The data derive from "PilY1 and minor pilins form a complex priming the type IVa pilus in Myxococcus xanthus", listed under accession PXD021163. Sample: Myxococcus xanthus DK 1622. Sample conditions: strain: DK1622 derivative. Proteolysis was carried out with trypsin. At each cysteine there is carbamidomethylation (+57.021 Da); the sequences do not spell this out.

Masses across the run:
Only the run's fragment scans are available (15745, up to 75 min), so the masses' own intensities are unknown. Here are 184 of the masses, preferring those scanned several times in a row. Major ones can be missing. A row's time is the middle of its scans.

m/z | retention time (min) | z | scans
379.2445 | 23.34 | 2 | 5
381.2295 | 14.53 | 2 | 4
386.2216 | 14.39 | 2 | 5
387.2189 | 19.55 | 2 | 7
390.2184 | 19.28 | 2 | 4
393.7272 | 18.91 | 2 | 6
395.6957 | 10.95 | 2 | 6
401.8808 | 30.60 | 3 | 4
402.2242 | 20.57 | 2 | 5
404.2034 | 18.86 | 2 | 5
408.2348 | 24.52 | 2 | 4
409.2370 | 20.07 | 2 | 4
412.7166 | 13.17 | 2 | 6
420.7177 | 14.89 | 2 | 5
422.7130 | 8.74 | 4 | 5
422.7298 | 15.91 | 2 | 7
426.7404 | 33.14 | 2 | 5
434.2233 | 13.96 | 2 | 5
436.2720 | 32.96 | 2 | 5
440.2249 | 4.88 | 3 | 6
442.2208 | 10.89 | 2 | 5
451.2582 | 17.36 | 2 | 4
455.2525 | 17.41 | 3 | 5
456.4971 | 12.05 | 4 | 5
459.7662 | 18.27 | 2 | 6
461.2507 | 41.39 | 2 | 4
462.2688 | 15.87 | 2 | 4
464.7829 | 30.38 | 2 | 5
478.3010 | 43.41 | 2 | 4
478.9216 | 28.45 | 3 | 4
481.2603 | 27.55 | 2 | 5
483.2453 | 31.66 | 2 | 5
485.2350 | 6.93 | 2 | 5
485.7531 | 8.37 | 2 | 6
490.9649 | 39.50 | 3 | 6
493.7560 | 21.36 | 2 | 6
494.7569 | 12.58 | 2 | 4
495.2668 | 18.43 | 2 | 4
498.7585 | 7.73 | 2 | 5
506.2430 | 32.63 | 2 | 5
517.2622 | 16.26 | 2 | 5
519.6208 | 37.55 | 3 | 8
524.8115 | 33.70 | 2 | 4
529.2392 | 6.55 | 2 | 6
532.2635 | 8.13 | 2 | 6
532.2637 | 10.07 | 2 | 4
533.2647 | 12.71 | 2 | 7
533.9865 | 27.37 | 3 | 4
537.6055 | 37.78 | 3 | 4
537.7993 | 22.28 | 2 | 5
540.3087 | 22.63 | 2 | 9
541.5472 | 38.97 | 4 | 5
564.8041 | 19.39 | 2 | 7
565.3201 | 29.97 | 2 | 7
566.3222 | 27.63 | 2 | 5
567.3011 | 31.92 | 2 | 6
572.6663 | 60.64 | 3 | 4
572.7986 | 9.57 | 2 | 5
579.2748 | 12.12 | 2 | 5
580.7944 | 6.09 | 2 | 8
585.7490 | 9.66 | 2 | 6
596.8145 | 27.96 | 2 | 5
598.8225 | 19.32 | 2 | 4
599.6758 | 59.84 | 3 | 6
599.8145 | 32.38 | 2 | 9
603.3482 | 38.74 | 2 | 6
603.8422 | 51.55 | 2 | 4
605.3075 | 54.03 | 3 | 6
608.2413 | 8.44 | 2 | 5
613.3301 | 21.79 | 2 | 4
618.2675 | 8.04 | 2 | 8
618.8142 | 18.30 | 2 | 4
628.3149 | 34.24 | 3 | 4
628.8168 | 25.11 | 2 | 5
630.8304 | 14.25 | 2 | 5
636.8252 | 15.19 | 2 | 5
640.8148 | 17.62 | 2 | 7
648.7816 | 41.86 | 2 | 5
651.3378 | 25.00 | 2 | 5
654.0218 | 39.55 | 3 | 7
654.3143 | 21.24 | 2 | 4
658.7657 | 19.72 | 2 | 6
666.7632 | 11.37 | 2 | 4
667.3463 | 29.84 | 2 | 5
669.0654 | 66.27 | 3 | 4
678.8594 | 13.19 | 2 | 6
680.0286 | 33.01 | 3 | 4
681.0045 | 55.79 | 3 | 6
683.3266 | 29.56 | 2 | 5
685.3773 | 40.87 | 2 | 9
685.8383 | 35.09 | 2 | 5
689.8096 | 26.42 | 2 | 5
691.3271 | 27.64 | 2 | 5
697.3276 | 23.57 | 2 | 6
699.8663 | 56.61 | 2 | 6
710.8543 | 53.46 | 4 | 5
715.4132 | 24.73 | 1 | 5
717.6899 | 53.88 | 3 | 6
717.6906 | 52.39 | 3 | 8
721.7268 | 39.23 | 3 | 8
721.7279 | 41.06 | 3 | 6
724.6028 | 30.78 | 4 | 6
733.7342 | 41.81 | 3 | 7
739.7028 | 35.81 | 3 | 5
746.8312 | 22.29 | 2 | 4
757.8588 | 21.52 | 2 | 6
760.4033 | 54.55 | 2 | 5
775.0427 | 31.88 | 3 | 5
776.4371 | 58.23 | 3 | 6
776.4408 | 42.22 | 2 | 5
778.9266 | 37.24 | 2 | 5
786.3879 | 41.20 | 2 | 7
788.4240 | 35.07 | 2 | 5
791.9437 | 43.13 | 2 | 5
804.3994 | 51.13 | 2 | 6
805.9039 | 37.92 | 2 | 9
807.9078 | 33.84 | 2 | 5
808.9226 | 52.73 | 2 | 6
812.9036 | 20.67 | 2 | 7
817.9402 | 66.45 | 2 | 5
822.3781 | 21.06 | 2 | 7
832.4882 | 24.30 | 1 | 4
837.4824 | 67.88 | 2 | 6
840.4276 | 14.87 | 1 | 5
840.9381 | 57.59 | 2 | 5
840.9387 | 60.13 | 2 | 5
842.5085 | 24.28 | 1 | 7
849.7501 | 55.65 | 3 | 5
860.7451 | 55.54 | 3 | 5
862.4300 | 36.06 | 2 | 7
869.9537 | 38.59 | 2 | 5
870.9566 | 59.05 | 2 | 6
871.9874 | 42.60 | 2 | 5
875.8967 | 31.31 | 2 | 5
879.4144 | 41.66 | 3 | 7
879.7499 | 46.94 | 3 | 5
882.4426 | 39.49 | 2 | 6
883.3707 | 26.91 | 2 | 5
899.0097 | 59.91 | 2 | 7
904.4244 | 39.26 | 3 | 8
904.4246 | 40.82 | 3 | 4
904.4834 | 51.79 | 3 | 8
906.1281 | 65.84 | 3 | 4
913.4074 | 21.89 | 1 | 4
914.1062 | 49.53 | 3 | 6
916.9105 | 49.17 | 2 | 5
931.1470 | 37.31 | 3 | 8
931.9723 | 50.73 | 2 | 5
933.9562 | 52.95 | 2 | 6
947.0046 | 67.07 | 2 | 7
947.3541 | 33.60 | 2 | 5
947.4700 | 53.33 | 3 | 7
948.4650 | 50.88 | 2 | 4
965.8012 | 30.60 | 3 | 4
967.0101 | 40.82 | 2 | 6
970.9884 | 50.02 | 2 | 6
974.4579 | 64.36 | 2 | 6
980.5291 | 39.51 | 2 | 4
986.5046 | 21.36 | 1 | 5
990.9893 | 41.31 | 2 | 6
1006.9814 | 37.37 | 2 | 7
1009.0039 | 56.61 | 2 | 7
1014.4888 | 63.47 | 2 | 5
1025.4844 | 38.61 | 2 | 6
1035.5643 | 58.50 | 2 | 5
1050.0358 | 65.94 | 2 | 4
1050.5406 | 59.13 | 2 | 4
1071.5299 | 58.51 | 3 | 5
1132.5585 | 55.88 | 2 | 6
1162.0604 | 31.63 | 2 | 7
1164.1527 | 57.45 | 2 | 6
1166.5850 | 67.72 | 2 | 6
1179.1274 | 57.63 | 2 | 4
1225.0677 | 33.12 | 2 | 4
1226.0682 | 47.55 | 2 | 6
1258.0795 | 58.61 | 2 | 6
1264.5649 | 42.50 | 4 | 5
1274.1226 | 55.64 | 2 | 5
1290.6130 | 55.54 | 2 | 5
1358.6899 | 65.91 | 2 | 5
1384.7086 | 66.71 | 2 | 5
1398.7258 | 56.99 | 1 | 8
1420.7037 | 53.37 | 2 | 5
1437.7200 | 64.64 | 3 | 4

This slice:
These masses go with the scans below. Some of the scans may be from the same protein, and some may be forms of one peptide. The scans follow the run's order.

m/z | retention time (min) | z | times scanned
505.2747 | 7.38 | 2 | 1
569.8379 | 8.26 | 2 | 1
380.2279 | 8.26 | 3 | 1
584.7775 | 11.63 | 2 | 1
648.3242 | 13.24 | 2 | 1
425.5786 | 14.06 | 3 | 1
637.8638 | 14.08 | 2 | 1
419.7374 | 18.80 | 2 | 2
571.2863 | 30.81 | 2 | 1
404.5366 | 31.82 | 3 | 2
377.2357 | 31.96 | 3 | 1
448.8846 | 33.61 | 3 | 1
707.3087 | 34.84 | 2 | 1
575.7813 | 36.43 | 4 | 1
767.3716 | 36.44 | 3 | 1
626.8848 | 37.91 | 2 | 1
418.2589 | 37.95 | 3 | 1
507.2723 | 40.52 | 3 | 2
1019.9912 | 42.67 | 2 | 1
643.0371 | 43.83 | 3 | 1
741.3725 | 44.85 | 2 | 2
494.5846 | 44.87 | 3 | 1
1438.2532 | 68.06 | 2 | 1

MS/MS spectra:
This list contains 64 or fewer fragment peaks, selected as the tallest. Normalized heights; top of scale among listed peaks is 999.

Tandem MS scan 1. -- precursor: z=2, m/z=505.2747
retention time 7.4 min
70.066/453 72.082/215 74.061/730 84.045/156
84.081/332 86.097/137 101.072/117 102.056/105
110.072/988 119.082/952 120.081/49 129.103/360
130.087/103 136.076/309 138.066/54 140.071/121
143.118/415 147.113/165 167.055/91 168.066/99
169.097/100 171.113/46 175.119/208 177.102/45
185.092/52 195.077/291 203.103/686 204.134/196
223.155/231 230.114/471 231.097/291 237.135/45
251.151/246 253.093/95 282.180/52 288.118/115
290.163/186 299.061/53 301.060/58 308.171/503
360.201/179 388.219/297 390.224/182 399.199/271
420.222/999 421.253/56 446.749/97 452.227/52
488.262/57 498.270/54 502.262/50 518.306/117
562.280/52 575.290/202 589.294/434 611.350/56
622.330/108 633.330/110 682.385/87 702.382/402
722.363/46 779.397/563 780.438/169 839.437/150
Peaks accounted for: 70.066 imm(P), 72.082 imm(V), 84.081 imm(K-NH3), 86.097 imm(L/I), 110.072 imm(H), 129.103 y1-H2O, 130.087 y1-NH3, 143.118 a2, 147.113 y1, 171.113 b2, 185.092 int. PS, 204.134 y2, 223.155 int. HI-CO, 237.135 int. VH, 251.151 int. HI, 290.163 b3-H2O, 308.171 b3, 388.219 y4, 420.222 y8 2+, 421.253 b4, 452.227 int. HISN, 502.262 y5, 589.294 y6, 622.330 b6, 702.382 y7, 839.437 y8
Proposed sequence: AVHISNPSGK
How sure: near certain, 99%
Other candidates: none found
Protein: Uncharacterized protein (MXAN_2674, Q1D8Y2)
Probable co-eluting peptide: TEGFSQGQR [z=2] - 175.119 y1, 231.097 b2, 288.118 b3, 360.201 y3, 575.290 y5, 722.363 y6

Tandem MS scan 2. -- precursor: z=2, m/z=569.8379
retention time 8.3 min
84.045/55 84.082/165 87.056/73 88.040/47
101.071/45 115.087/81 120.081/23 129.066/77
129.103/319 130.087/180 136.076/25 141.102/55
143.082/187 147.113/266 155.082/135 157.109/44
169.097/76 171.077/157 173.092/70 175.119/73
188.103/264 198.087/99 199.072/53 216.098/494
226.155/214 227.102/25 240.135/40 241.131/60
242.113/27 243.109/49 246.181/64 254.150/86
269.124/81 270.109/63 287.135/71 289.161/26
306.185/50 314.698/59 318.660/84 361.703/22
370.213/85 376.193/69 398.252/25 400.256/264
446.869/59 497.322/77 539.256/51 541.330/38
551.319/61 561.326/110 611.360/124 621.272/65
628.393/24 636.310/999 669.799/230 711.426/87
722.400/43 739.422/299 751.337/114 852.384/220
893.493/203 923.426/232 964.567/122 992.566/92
Peaks accounted for: 84.045 imm(Q-NH3), 84.082 imm(K-NH3), 87.056 imm(N), 101.071 imm(Q), 129.103 y1-H2O, 130.087 y1-NH3, 147.113 y1, 246.181 y2, 254.150 int. PGV, 306.185 b5 2+, 361.703 b6-NH3 2+, 370.213 b6 2+, 398.252 b3, 400.256 y4, 497.322 b4, 561.326 precursor-NH3 2+, 611.360 b5, 711.426 a6, 722.400 b6-NH3, 739.422 b6, 893.493 b8, 964.567 a9, 992.566 b9
Proposed sequence: RQIVNQPGVK
How sure: near certain, 99%
Other candidates: none found
Protein: Uncharacterized protein (MXAN_2674, Q1D8Y2)

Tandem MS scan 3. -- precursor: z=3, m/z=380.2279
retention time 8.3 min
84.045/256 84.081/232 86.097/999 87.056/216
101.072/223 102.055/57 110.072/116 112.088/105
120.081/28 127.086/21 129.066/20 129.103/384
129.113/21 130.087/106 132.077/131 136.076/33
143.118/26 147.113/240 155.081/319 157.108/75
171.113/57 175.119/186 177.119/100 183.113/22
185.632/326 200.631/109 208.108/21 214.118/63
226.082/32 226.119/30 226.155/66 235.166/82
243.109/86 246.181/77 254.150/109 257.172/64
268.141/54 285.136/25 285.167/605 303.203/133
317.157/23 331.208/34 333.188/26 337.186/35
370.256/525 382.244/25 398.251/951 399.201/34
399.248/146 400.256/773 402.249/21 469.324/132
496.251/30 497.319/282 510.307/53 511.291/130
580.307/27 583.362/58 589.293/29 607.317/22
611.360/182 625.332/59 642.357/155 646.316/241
Same neutral mass as scan 2, in a different charge state and at about the same time. Shared peaks include scan 2's b3, b4, b5, y1, y2 and y4.
Peaks accounted for: 84.045 imm(Q-NH3), 84.081 imm(K-NH3), 86.097 imm(L/I), 87.056 imm(N), 101.072 imm(Q), 112.088 imm(R-NH3), 127.086 int. PG-CO, 129.103 y1-H2O, 129.113 a1, 130.087 y1-NH3, 147.113 y1, 155.081 int. PG, 200.631 y4 2+, 214.118 int. VN, 226.119 int. QP, 243.109 int. NQ, 246.181 y2, 254.150 int. PGV, 257.172 a2, 268.141 b2-NH3, 285.167 b2, 303.203 y3, 370.256 a3, 382.244 y4-H2O, 398.251 b3, 400.256 y4, 469.324 a4, 497.319 b4, 511.291 y5-NH3, 611.360 b5, 625.332 y6-NH3, 642.357 y6
Proposed sequence: RQIVNQPGVK
How sure: near certain, 99%
Other candidates: none found
Protein: Uncharacterized protein (MXAN_2674, Q1D8Y2)

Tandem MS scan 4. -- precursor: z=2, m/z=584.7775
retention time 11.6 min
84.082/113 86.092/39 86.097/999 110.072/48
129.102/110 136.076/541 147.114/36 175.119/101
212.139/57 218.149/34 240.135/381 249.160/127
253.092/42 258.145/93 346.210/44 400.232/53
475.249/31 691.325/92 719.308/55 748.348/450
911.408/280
Peaks accounted for: 84.082 imm(K-NH3), 86.097 imm(L/I), 129.102 y1-H2O, 136.076 imm(Y), 147.114 y1, 218.149 y2, 240.135 b3-H2O, 258.145 b3, 346.210 y3, 475.249 y4, 691.325 y6, 748.348 y7, 911.408 y8
Proposed sequence: GSLYGTDEQAK
How sure: near certain, 99%
Other candidates: none found
Protein: Valine--tRNA ligase (valS, Q1D3Z2)

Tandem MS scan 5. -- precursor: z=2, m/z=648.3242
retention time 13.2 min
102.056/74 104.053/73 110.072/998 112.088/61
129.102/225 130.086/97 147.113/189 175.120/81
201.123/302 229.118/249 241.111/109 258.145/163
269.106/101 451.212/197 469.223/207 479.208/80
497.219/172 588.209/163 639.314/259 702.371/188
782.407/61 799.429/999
Peaks accounted for: 102.056 a1, 104.053 imm(M), 110.072 imm(H), 129.102 y1-H2O, 130.086 y1-NH3, 147.113 y1, 201.123 a2, 229.118 b2, 241.111 int. MH-CO, 258.145 y2-H2O, 269.106 int. MH, 469.223 a4, 479.208 b4-H2O, 497.219 b4, 639.314 precursor-H2O 2+, 702.371 y7, 782.407 y8-NH3, 799.429 y8
Proposed sequence: EVMHPGLAANEK
How sure: very likely, 90%
Other candidates: none found
Protein: Peptidase, M19 family (MXAN_3638, Q1D698)

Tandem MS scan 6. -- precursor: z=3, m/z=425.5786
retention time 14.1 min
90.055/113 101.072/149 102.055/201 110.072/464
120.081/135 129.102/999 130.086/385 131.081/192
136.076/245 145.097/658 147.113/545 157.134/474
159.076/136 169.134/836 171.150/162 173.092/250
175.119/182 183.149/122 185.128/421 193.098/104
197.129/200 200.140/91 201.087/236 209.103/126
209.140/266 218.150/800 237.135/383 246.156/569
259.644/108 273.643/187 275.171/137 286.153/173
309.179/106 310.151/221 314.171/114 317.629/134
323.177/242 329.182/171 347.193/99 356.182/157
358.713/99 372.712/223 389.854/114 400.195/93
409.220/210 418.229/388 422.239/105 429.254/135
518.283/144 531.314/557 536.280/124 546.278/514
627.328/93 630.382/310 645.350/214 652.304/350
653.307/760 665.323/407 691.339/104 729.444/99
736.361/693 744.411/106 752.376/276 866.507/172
Peaks accounted for: 102.055 imm(E), 110.072 imm(H), 129.102 y1-H2O, 130.086 y1-NH3, 145.097 a2, 147.113 y1, 157.134 int. LA-CO, 173.092 b2, 185.128 int. LA, 200.140 y2-H2O, 201.087 int. AE, 209.103 int. AH, 209.140 int. HV-CO, 218.150 y2, 237.135 int. HV, 273.643 b5 2+, 310.151 b3, 314.171 b6-H2O 2+, 323.177 b6 2+, 329.182 y3-H2O, 347.193 y3, 372.712 b7 2+, 409.220 b4, 418.229 y4, 429.254 b8 2+, 518.283 a5, 531.314 y5, 546.278 b5, 630.382 y6, 645.350 b6, 729.444 y7, 744.411 b7, 866.507 y8
Proposed sequence: TAHVHVVLAEAK
How sure: near certain, 99%
Other candidates: none found
Protein: Large ribosomal subunit protein uL22 (rplV, Q1D770)

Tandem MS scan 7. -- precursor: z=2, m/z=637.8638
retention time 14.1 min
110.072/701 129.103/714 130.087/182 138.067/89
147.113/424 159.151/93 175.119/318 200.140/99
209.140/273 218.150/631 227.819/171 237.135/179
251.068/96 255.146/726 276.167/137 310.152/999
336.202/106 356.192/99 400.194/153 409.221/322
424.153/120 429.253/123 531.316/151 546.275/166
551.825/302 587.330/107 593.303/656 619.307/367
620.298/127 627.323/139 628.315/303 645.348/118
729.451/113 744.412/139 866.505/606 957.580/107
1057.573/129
Same neutral mass as scan 6, at another charge and at about the same time. Shared peaks include scan 6's b6, b7, b8 2+, y1, y2, y5, y7 and y8.
Peaks accounted for: 110.072 imm(H), 129.103 y1-H2O, 130.087 y1-NH3, 147.113 y1, 200.140 y2-H2O, 209.140 int. HV-CO, 218.150 y2, 237.135 int. HV, 310.152 b3, 336.202 int. VHV, 409.221 b4, 429.253 b8 2+, 531.316 y5, 546.275 b5, 551.825 y10 2+, 587.330 y11 2+, 645.348 b6, 729.451 y7, 744.412 b7, 866.505 y8, 1057.573 b10
Proposed sequence: TAHVHVVLAEAK
How sure: near certain, 99%
Other candidates: none found
Protein: Large ribosomal subunit protein uL22 (rplV, Q1D770)

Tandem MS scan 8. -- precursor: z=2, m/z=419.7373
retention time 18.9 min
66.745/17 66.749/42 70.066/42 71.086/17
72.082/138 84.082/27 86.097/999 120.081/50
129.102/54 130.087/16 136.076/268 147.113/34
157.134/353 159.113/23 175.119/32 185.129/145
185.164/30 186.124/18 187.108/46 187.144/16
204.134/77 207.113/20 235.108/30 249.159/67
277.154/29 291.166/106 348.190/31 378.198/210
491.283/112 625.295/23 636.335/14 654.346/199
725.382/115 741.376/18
Peaks accounted for: 84.082 imm(K-NH3), 86.097 imm(L/I), 129.102 y1-H2O, 130.087 y1-NH3, 136.076 imm(Y), 147.113 y1, 157.134 a2, 185.129 b2, 186.124 y2-H2O, 187.108 y2-NH3, 204.134 y2, 207.113 int. AY-CO, 235.108 int. AY, 249.159 int. YL-CO, 277.154 int. YL, 291.166 y3, 348.190 b3, 378.198 y4, 491.283 y5, 636.335 y6-H2O, 654.346 y6, 725.382 y7
Proposed sequence: LAYLSSGK
How sure: near certain, 99%
Other candidates: none found
Protein: Lipoprotein (MXAN_1342, Q1DCM4)

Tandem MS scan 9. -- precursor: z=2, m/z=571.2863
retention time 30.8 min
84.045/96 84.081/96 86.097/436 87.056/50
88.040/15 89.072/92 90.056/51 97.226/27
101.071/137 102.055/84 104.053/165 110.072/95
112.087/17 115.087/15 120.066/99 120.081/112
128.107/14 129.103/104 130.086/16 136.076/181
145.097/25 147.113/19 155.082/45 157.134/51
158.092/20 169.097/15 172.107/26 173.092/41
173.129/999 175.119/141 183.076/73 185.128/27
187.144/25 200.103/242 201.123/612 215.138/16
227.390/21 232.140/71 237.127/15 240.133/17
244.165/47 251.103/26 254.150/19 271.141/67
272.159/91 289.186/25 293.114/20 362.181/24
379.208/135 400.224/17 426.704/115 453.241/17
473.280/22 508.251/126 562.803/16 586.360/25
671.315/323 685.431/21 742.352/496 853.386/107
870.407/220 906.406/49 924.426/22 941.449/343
Peaks accounted for: 84.045 imm(E-H2O), 86.097 imm(L/I), 101.071 imm(Q), 102.055 imm(E), 112.087 imm(R-NH3), 120.081 imm(F), 136.076 imm(Y), 157.134 int. LA-CO, 158.092 y1-NH3, 172.107 int. AQ-CO, 173.129 a2, 175.119 y1, 185.128 int. LA, 200.103 int. AQ, 201.123 b2, 232.140 y2, 244.165 a3, 254.150 b3-H2O, 271.141 int. AQA, 272.159 b3, 293.114 int. YE, 362.181 y3-NH3, 379.208 y3, 426.704 y7-H2O 2+, 453.241 b5-H2O, 508.251 y4, 671.315 y5, 742.352 y6, 853.386 y7-NH3, 870.407 y7, 924.426 y8-NH3, 941.449 y8
Proposed sequence: SLAQAYEFGR
How sure: near certain, 99%
Other candidates: none found
Protein: Peptidase, M19 family (MXAN_3638, Q1D698)

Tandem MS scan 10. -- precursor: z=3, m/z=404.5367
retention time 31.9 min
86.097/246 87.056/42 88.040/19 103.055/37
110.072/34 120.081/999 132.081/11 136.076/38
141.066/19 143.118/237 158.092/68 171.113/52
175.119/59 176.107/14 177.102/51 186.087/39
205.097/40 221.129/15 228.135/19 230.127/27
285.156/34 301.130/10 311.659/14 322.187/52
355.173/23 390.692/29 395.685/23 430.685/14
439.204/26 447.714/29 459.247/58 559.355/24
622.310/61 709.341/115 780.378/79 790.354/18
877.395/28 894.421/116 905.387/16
Peaks accounted for: 86.097 imm(L/I), 87.056 imm(N), 110.072 imm(H), 120.081 imm(F), 136.076 imm(Y), 143.118 int. GI-CO, 158.092 y1-NH3, 171.113 int. GI, 175.119 y1, 177.102 a2, 186.087 int. NA, 205.097 b2, 228.135 int. IN, 230.127 y3 2+, 285.156 int. GIN, 301.130 int. YH, 311.659 y4 2+, 322.187 y2, 355.173 y5 2+, 390.692 y6 2+, 439.204 y7-NH3 2+, 447.714 y7 2+, 459.247 y3, 622.310 y4, 709.341 y5, 780.378 y6, 877.395 y7-NH3, 894.421 y7
Proposed sequence: FGINASYHFR
How sure: near certain, 99%
Other candidates: none found
Protein: Outer membrane protein beta-barrel domain-containing protein (MXAN_7317, Q1CVZ3)

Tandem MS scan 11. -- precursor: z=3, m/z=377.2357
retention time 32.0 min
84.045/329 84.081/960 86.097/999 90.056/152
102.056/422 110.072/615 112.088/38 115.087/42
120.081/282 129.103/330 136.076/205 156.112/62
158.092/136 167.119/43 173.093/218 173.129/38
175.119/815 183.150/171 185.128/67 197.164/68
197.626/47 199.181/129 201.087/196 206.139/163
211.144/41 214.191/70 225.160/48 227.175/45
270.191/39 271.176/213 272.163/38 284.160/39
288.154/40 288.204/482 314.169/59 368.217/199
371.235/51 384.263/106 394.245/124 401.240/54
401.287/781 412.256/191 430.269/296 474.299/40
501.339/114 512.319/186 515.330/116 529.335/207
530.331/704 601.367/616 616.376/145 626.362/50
Peaks accounted for: 84.045 imm(E-H2O), 84.081 imm(K-NH3), 86.097 imm(L/I), 102.056 imm(E), 112.088 imm(R-NH3), 158.092 y1-NH3, 173.093 int. AE-CO, 175.119 y1, 199.181 int. LI-CO, 201.087 int. AE, 214.191 a2, 225.160 b2-NH3, 227.175 int. LI, 270.191 y2-H2O, 271.176 y2-NH3, 272.163 int. TVA, 288.154 int. STV, 288.204 y2, 314.169 int. AEL, 371.235 precursor-H2O 3+, 384.263 y3-NH3, 401.240 int. ISTV, 401.287 y3, 412.256 b4-H2O, 430.269 b4, 501.339 a5, 512.319 y4-H2O, 529.335 b5, 530.331 y4, 601.367 y5
Proposed sequence: KISTVAELIR
How sure: near certain, 99%
Other candidates: none found
Protein: Large ribosomal subunit protein uL22 (rplV, Q1D770)

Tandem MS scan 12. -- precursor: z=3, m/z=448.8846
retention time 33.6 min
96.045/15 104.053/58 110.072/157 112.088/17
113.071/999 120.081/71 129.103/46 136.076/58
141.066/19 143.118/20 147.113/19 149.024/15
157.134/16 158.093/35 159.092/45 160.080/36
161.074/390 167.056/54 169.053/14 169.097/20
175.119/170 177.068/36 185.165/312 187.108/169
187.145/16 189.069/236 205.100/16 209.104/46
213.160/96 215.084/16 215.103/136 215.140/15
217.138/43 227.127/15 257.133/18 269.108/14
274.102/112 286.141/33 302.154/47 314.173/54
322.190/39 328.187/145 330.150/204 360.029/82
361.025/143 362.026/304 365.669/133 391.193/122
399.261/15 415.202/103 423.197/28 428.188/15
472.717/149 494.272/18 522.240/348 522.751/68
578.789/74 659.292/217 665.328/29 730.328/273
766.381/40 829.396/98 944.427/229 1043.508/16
Peaks accounted for: 104.053 imm(M), 110.072 imm(H), 112.088 imm(R-NH3), 158.093 y1-NH3, 161.074 a2, 175.119 y1, 185.165 int. LV-CO, 187.108 int. VD-CO, 189.069 b2, 209.104 int. AH, 213.160 int. LV, 215.103 int. VD, 269.108 int. HM, 286.141 int. DVA, 302.154 b3, 314.173 int. VDV, 328.187 int. LVD, 330.150 y5 2+, 365.669 y6 2+, 391.193 y3, 415.202 y7 2+, 423.197 int. DVAH, 472.717 y8 2+, 522.240 y4, 578.789 y10 2+, 659.292 y5, 730.328 y6, 829.396 y7, 944.427 y8, 1043.508 y9
Proposed sequence: GMLVDVAHMSER
How sure: near certain, 99%
Other candidates: none found
Protein: Peptidase, M19 family (MXAN_3638, Q1D698)

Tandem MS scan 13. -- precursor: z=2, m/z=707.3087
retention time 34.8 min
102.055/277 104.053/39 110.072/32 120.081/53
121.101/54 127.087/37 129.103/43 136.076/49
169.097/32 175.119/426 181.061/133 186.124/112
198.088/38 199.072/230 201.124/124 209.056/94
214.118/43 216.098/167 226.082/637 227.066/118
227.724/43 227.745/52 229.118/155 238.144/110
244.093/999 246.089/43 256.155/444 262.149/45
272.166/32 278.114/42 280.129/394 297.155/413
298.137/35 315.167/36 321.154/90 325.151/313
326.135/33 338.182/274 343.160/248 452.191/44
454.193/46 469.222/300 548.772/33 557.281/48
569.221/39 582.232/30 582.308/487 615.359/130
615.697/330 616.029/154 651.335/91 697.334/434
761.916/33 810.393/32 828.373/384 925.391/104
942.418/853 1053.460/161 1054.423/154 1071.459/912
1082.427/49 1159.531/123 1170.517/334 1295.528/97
Peaks accounted for: 102.055 a1, 104.053 imm(M), 136.076 imm(Y), 175.119 y1, 186.124 int. NV-CO, 201.124 int. VE-CO, 214.118 int. NV, 216.098 a2, 226.082 b2-H2O, 227.066 b2-NH3, 229.118 int. VE, 244.093 b2, 246.089 int. NM, 315.167 a3, 321.154 y2-NH3, 325.151 b3-H2O, 326.135 b3-NH3, 338.182 y2, 343.160 b3, 454.193 b4-H2O, 469.222 y3, 569.221 b5-NH3, 582.308 y4, 697.334 y5, 828.373 y6, 925.391 y7-NH3, 942.418 y7, 1071.459 y8
Proposed sequence: ENVENMDLMYR
How sure: near certain, 99%
Other candidates: none found
Protein: Lipoprotein (MXAN_1342, Q1DCM4)

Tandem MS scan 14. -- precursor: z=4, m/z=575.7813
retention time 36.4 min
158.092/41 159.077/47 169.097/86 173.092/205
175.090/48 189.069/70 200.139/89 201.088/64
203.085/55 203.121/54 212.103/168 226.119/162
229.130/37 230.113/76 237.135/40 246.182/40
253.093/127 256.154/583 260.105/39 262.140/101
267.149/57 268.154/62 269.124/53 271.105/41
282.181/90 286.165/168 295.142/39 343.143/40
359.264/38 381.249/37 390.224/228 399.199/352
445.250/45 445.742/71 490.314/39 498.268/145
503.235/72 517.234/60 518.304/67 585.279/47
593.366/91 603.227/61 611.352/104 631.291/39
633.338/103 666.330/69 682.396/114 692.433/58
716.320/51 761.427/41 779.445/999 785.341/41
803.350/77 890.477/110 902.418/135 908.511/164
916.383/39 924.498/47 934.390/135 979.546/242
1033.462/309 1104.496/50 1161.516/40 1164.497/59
Peaks accounted for: 159.077 int. GT, 169.097 int. PA, 175.090 int. MA-CO, 189.069 b2, 203.085 int. MA, 212.103 int. TQ-H2O, 226.119 int. QP, 230.113 int. TQ, 237.135 int. VH, 253.093 int. HD, 260.105 int. MAG, 262.140 y2, 282.181 int. PAL, 381.249 int. PALV, 390.224 y7 2+, 399.199 y3, 445.250 y8-H2O 2+, 445.742 y8-NH3 2+, 498.268 y4, 517.234 b10 2+, 611.352 y5, 633.338 int. PALVHD, 682.396 y6, 716.320 b7, 761.427 y7-H2O, 779.445 y7, 785.341 b8-H2O, 803.350 b8, 890.477 y8-NH3, 916.383 b9-H2O, 934.390 b9, 1033.462 b10, 1164.497 b11
Proposed sequence: MGYGGHISMVMAGTQPALVHDK
How sure: near certain, 99%
Other candidates: none found
Protein: Lipoprotein (MXAN_1342, Q1DCM4)
Probable co-eluting peptide: ATAESVYALVK [z=2] - 173.092 b2, 246.182 y2, 359.264 y3, 593.366 y5, 692.433 y6, 908.511 y8, 979.546 y9

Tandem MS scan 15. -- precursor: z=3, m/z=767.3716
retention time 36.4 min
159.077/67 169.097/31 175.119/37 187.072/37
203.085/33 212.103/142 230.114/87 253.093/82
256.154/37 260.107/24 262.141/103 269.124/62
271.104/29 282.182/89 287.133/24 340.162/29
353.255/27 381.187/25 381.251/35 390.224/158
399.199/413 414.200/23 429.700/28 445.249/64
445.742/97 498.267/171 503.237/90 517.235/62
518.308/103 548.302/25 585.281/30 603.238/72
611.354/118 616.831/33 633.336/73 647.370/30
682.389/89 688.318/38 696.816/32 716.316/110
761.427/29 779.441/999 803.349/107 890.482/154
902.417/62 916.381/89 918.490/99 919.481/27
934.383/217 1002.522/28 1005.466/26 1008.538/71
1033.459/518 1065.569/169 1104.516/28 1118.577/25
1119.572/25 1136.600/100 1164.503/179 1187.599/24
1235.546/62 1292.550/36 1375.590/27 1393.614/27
Same neutral mass as scan 14, in a different charge state and at about the same time. Recurring here: scan 14's b11, y2, y3, y4, y5, y6, y7 and y7 2+.
Peaks accounted for: 159.077 int. GT, 169.097 int. PA, 203.085 int. MA, 212.103 int. TQ-H2O, 230.114 int. TQ, 253.093 int. HD, 260.107 int. MAG, 262.141 y2, 269.124 int. GTQ-H2O, 282.182 int. PAL, 287.133 int. GTQ, 381.187 y3-H2O, 381.251 int. PALV, 390.224 y7 2+, 399.199 y3, 445.249 y8-H2O 2+, 445.742 y8-NH3 2+, 498.267 y4, 517.235 b10 2+, 518.308 int. PALVH, 603.238 b6, 611.354 y5, 633.336 int. PALVHD, 682.389 y6, 716.316 b7, 761.427 y7-H2O, 779.441 y7, 803.349 b8, 890.482 y8-NH3, 916.381 b9-H2O, 934.383 b9, 1005.466 a10, 1008.538 y9, 1033.459 b10, 1065.569 y10, 1118.577 y11-H2O, 1119.572 y11-NH3, 1136.600 y11, 1164.503 b11, 1235.546 b12, 1292.550 b13, 1375.590 b14-H2O, 1393.614 b14
Proposed sequence: MGYGGHISMVMAGTQPALVHDK
How sure: near certain, 99%
Other candidates: none found
Protein: Lipoprotein (MXAN_1342, Q1DCM4)

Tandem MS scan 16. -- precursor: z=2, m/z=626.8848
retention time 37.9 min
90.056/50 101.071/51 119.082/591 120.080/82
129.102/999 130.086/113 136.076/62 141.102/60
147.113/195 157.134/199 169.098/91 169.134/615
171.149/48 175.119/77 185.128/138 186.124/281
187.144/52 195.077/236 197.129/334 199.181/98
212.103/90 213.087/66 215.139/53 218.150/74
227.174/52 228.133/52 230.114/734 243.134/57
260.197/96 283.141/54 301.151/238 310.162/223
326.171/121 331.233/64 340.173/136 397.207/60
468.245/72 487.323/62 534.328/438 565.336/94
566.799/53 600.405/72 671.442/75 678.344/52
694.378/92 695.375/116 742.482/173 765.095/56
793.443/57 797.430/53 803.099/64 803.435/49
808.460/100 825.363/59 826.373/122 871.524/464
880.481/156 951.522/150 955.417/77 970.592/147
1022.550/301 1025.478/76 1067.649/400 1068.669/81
Peaks accounted for: 129.102 y1-H2O, 130.086 y1-NH3, 147.113 y1, 169.098 b2-NH3, 186.124 b2, 260.197 y2, 326.171 int. PVE, 397.207 int. PVEA, 468.245 int. PVEAA, 487.323 y4, 534.328 y10 2+, 600.405 y5, 671.442 y6, 742.482 y7, 871.524 y8, 880.481 b9, 970.592 y9, 1067.649 y10
Proposed sequence: GKPVEAALNILK
How sure: near certain, 99%
Other candidates: none found
Protein: Large ribosomal subunit protein uL22 (rplV, Q1D770)
Probable co-eluting peptide: TQAASVESFLAK [z=2] - 218.150 y2, 230.114 b2, 301.151 b3, 331.233 y3, 565.336 y5, 694.378 y6, 793.443 y7, 1022.550 y10

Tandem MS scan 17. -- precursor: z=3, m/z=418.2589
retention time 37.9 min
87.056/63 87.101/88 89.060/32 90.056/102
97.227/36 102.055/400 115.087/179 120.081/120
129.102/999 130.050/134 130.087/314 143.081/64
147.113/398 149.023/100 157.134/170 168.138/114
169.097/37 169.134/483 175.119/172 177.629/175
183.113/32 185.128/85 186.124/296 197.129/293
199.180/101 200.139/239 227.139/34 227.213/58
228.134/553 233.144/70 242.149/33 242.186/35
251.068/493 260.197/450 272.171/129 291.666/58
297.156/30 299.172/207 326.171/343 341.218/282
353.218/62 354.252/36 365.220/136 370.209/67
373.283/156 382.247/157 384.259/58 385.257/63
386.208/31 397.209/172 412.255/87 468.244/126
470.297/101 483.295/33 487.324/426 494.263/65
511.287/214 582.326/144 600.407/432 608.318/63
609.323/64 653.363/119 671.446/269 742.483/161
Same neutral mass as scan 16, in a different charge state and at about the same time. Recurring here: scan 16's b2, y1, y2, y4, y5, y6 and y7.
Peaks accounted for: 87.056 imm(N), 102.055 imm(E), 129.102 y1-H2O, 130.087 y1-NH3, 147.113 y1, 169.097 b2-NH3, 183.113 b4-NH3 2+, 186.124 b2, 242.186 y2-H2O, 260.197 y2, 291.666 b6 2+, 299.172 int. ALN, 326.171 int. PVE, 341.218 int. LNI, 354.252 a4, 365.220 b4-NH3, 370.209 int. AALN, 373.283 y3, 382.247 b4, 397.209 int. PVEA, 412.255 precursor-H2O 3+, 468.244 int. PVEAA, 470.297 y4-NH3, 483.295 a5, 487.324 y4, 494.263 b5-NH3, 511.287 b5, 582.326 b6, 600.407 y5, 653.363 b7, 671.446 y6, 742.483 y7
Proposed sequence: GKPVEAALNILK
How sure: near certain, 99%
Other candidates: none found
Protein: Large ribosomal subunit protein uL22 (rplV, Q1D770)

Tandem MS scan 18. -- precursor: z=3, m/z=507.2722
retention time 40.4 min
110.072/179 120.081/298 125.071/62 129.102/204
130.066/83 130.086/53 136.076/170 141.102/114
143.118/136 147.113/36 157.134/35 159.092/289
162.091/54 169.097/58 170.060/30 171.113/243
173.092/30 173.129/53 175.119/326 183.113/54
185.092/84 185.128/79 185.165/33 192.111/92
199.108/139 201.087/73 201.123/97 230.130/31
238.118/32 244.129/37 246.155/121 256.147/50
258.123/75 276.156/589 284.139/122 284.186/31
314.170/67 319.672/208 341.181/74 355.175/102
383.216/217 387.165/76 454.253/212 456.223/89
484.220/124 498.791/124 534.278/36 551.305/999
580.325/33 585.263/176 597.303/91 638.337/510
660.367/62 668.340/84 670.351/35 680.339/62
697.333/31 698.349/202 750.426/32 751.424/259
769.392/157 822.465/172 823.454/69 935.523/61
Peaks accounted for: 110.072 imm(H), 141.102 int. PA-CO, 157.134 int. IA-CO, 159.092 imm(W), 169.097 int. PA, 171.113 a2, 173.092 int. AE-CO, 173.129 int. LS-CO, 175.119 y1, 183.113 int. LS-H2O, 185.092 int. SP, 185.128 int. IA, 192.111 y3 2+, 199.108 b2, 201.087 int. AE, 201.123 int. LS, 230.130 int. WA-CO, 246.155 y2, 256.147 int. PW-CO, 258.123 int. WA, 276.156 y5 2+, 284.139 int. PW, 314.170 int. AEI, 319.672 y6 2+, 355.175 int. PWA, 383.216 y3, 387.165 int. WAE, 454.253 y4, 456.223 b4, 484.220 int. PWAE, 534.278 y5-NH3, 551.305 y5, 585.263 b5, 597.303 int. PWAEI, 638.337 y6, 668.340 int. PWAEIA, 680.339 b6-H2O, 698.349 b6, 751.424 y7, 769.392 b7, 822.465 y8
Proposed sequence: TPWAEIALSPAHAR
How sure: near certain, 99%
Other candidates: none found
Protein: Peptidase, M19 family (MXAN_3638, Q1D698)

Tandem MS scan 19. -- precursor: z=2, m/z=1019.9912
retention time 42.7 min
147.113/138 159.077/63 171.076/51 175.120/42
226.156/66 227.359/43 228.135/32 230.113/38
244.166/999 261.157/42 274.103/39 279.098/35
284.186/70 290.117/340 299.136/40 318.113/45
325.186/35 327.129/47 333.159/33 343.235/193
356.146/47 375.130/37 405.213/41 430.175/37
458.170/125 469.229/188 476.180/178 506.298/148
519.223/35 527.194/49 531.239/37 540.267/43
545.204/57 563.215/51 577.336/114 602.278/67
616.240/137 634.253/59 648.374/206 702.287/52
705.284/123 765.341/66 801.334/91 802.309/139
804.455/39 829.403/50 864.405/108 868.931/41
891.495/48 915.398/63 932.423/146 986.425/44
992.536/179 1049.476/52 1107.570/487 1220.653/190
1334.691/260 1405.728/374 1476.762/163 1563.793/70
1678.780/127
Peaks accounted for: 147.113 y1, 159.077 b2, 226.156 y2-H2O, 228.135 int. NI, 230.113 int. SAA, 244.166 y2, 274.103 int. ADS, 290.117 b3, 318.113 int. MAD, 343.235 y3, 405.213 int. VAAY, 458.170 b5-H2O, 476.180 b5, 506.298 y4, 545.204 b6-H2O, 563.215 b6, 577.336 y5, 616.240 b7-H2O, 634.253 b7, 648.374 y6, 705.284 b8, 802.309 b9-NH3, 804.455 y8, 891.495 y9, 915.398 b10-NH3, 932.423 b10, 992.536 y10, 1107.570 y11, 1220.653 y12, 1334.691 y13, 1405.728 y14, 1476.762 y15, 1563.793 y16
Proposed sequence: TGMADSAANIDTSGVAAYVPK
How sure: near certain, 99%
Other candidates: none found
Protein: Peptidase, M19 family (MXAN_3638, Q1D698)

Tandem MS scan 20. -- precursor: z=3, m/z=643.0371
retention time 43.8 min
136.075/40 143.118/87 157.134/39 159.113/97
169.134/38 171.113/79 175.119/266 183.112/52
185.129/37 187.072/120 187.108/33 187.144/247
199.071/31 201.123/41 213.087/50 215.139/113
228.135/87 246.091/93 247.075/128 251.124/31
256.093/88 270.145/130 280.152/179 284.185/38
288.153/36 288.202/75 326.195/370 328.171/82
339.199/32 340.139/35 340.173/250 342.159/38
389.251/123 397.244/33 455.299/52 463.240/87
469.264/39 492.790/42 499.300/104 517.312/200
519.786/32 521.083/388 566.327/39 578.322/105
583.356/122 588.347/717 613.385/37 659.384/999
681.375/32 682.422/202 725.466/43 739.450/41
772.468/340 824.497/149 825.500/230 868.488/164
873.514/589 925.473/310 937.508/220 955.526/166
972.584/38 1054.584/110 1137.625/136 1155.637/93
Peaks accounted for: 157.134 int. LA-CO, 159.113 int. SV-CO, 175.119 y1, 183.112 int. VT-H2O, 185.129 int. LA, 187.072 int. GE, 187.108 int. SV, 187.144 int. TL-CO, 201.123 int. VT, 215.139 int. TL, 228.135 int. LN, 270.145 int. SVT-H2O, 288.153 int. SVT, 288.202 y2, 339.199 b3-NH3, 389.251 y3, 455.299 b4, 469.264 b9-H2O 2+, 499.300 y4-H2O, 517.312 y4, 566.327 b5-NH3, 578.322 b11 2+, 583.356 b5, 588.347 y5, 659.384 y6, 682.422 b6, 739.450 b7, 772.468 y7, 868.488 b8, 873.514 y8, 937.508 b9-H2O, 955.526 b9, 972.584 y9, 1054.584 b10, 1137.625 b11-H2O, 1155.637 b11
Proposed sequence: KLNVQVGESVTLAAQTLR
How sure: near certain, 99%
Other candidates: none found
Protein: ABC3 transporter permease C-terminal domain-containing protein (MXAN_2428, Q1D9M5)

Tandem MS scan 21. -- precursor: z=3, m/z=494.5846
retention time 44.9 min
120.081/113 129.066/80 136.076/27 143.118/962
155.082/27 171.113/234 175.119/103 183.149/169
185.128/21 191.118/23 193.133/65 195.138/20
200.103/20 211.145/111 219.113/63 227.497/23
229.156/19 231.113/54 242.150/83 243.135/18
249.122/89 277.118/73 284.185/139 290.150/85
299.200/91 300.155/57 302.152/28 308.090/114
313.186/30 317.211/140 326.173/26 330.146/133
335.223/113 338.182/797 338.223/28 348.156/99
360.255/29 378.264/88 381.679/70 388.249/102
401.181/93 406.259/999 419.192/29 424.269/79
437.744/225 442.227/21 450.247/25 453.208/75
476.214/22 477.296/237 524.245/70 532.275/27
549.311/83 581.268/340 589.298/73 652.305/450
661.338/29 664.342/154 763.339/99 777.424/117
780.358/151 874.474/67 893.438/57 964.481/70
Peaks accounted for: 120.081 imm(F), 129.066 int. AG, 136.076 imm(Y), 143.118 a2, 171.113 b2, 175.119 y1, 185.128 int. AL, 191.118 int. FA-CO, 200.103 int. QA, 219.113 int. FA, 242.150 int. LQ, 243.135 int. IE, 249.122 int. EF-CO, 277.118 int. EF, 290.150 int. FAA, 300.155 b3, 313.186 int. ALQ, 330.146 int. EFA-H2O, 338.182 y2, 348.156 int. EFA, 381.679 y7-H2O 2+, 419.192 int. EFAA, 453.208 y3, 524.245 y4, 581.268 y5, 589.298 b6, 652.305 y6, 763.339 y7-NH3, 780.358 y7, 964.481 y9
Proposed sequence: GIEFAALQAGADYR
How sure: near certain, 99%
Other candidates: none found
Protein: Outer membrane protein beta-barrel domain-containing protein (MXAN_7317, Q1CVZ3)

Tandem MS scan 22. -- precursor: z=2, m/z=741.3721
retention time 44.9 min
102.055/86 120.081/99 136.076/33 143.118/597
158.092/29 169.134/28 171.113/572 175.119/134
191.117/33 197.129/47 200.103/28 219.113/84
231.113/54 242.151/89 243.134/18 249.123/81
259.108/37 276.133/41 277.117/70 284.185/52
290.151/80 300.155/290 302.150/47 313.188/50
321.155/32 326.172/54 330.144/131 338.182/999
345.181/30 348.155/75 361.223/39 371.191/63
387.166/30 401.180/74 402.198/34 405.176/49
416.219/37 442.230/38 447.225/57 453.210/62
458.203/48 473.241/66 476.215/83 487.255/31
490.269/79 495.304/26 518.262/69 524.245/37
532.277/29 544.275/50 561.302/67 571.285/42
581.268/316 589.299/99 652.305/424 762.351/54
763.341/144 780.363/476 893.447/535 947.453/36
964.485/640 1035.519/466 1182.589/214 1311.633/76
Same neutral mass as scan 21, in a different charge state and at about the same time. The peaks in common include scan 21's y1, y2, y3, y4, y5, y6, y7 and y9.
Peaks accounted for: 102.055 imm(E), 120.081 imm(F), 136.076 imm(Y), 143.118 a2, 158.092 y1-NH3, 171.113 b2, 175.119 y1, 191.117 int. FA-CO, 200.103 int. QA, 219.113 int. FA, 242.151 int. LQ, 243.134 int. IE, 249.123 int. EF-CO, 259.108 int. EF-H2O, 277.117 int. EF, 290.151 int. FAA, 300.155 b3, 313.188 int. ALQ, 321.155 y2-NH3, 330.144 int. EFA-H2O, 338.182 y2, 348.155 int. EFA, 447.225 b4, 453.210 y3, 490.269 a5, 518.262 b5, 524.245 y4, 561.302 a6, 571.285 b6-H2O, 581.268 y5, 589.299 b6, 652.305 y6, 762.351 y7-H2O, 763.341 y7-NH3, 780.363 y7, 893.447 y8, 947.453 y9-NH3, 964.485 y9, 1035.519 y10, 1182.589 y11, 1311.633 y12
Proposed sequence: GIEFAALQAGADYR
How sure: near certain, 99%
Other candidates: none found
Protein: Outer membrane protein beta-barrel domain-containing protein (MXAN_7317, Q1CVZ3)

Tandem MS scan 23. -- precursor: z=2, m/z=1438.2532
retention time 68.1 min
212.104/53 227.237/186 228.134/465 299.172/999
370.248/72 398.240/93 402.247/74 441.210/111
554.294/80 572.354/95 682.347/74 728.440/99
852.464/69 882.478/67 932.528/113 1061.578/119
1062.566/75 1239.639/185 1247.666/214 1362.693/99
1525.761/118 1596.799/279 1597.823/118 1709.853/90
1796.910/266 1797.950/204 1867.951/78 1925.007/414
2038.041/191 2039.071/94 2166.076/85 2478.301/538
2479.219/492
Peaks accounted for: 212.104 int. PN, 228.134 b2, 299.172 b3, 398.240 b4, 402.247 y3, 441.210 int. PNTQ, 554.294 int. PNTQL, 572.354 y5, 728.440 y7, 932.528 y9, 1061.578 y10, 1062.566 b11-NH3, 1239.639 y24 2+, 1247.666 y12, 1362.693 y13, 1525.761 y14, 1596.799 y15, 1709.853 y16, 1796.910 y17, 1867.951 y18, 1925.007 y19, 2038.041 y20, 2166.076 y21, 2478.301 y24
Proposed sequence: VQAVPNTQLGASLAYDSVEGFGVAVLNR
How sure: near certain, 99%
Other candidates: none found
Protein: Lipoprotein (MXAN_1342, Q1DCM4)

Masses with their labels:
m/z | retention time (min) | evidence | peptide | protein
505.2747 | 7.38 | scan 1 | AVHISNPSGK | Uncharacterized protein (Q1D8Y2)
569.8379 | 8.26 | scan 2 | RQIVNQPGVK | Uncharacterized protein (Q1D8Y2)
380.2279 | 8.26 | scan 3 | RQIVNQPGVK | Uncharacterized protein (Q1D8Y2)
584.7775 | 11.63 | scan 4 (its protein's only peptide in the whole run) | GSLYGTDEQAK | valS (rests on one peptide)
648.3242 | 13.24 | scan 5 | EVMHPGLAANEK | Peptidase, M19 family (Q1D698)
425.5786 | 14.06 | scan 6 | TAHVHVVLAEAK | rplV
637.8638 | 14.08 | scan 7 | TAHVHVVLAEAK | rplV
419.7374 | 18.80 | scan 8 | LAYLSSGK | Lipoprotein (Q1DCM4)
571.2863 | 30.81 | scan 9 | SLAQAYEFGR | Peptidase, M19 family (Q1D698)
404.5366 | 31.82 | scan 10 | FGINASYHFR | Outer membrane protein beta-barrel domain-containing protein (Q1CVZ3)
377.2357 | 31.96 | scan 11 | KISTVAELIR | rplV
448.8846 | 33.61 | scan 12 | GMLVDVAHMSER | Peptidase, M19 family (Q1D698)
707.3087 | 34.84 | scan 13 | ENVENMDLMYR | Lipoprotein (Q1DCM4)
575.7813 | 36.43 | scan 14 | MGYGGHISMVMAGTQPALVHDK | Lipoprotein (Q1DCM4)
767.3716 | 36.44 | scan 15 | MGYGGHISMVMAGTQPALVHDK | Lipoprotein (Q1DCM4)
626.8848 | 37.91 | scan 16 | GKPVEAALNILK | rplV
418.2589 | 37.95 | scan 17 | GKPVEAALNILK | rplV
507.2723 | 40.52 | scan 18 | TPWAEIALSPAHAR | Peptidase, M19 family (Q1D698)
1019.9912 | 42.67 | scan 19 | TGMADSAANIDTSGVAAYVPK | Peptidase, M19 family (Q1D698)
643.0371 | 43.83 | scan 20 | KLNVQVGESVTLAAQTLR | ABC3 transporter permease C-terminal domain-containing protein (Q1D9M5)
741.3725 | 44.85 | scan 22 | GIEFAALQAGADYR | Outer membrane protein beta-barrel domain-containing protein (Q1CVZ3)
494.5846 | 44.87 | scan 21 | GIEFAALQAGADYR | Outer membrane protein beta-barrel domain-containing protein (Q1CVZ3)
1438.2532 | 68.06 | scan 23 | VQAVPNTQLGASLAYDSVEGFGVAVLNR | Lipoprotein (Q1DCM4)

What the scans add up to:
- Scans 1, 2 and 3: 2 peptides of Uncharacterized protein (MXAN_2674, Q1D8Y2). These scans cover residues 77-96 of its 135 residues.
- Scans 5, 9, 12, 18 and 19: 5 peptides of Peptidase, M19 family (MXAN_3638, Q1D698). These scans cover residues 227-240, 353-364, 390-401, 445-454 and 558-578 of its 640 residues.
- Scans 6, 7, 11, 16 and 17: 3 peptides of Large ribosomal subunit protein uL22 (rplV, Q1D770). These scans cover residues 16-37 and 102-113 of its 114 residues.
- Scans 8, 13, 14, 15 and 23: 4 peptides of Lipoprotein (MXAN_1342, Q1DCM4). These scans cover residues 82-92, 239-260, 290-317 and 418-425 of its 448 residues.
- Scans 10, 21 and 22: 2 peptides of Outer membrane protein beta-barrel domain-containing protein (MXAN_7317, Q1CVZ3). These scans cover residues 114-123 and 162-175 of its 238 residues.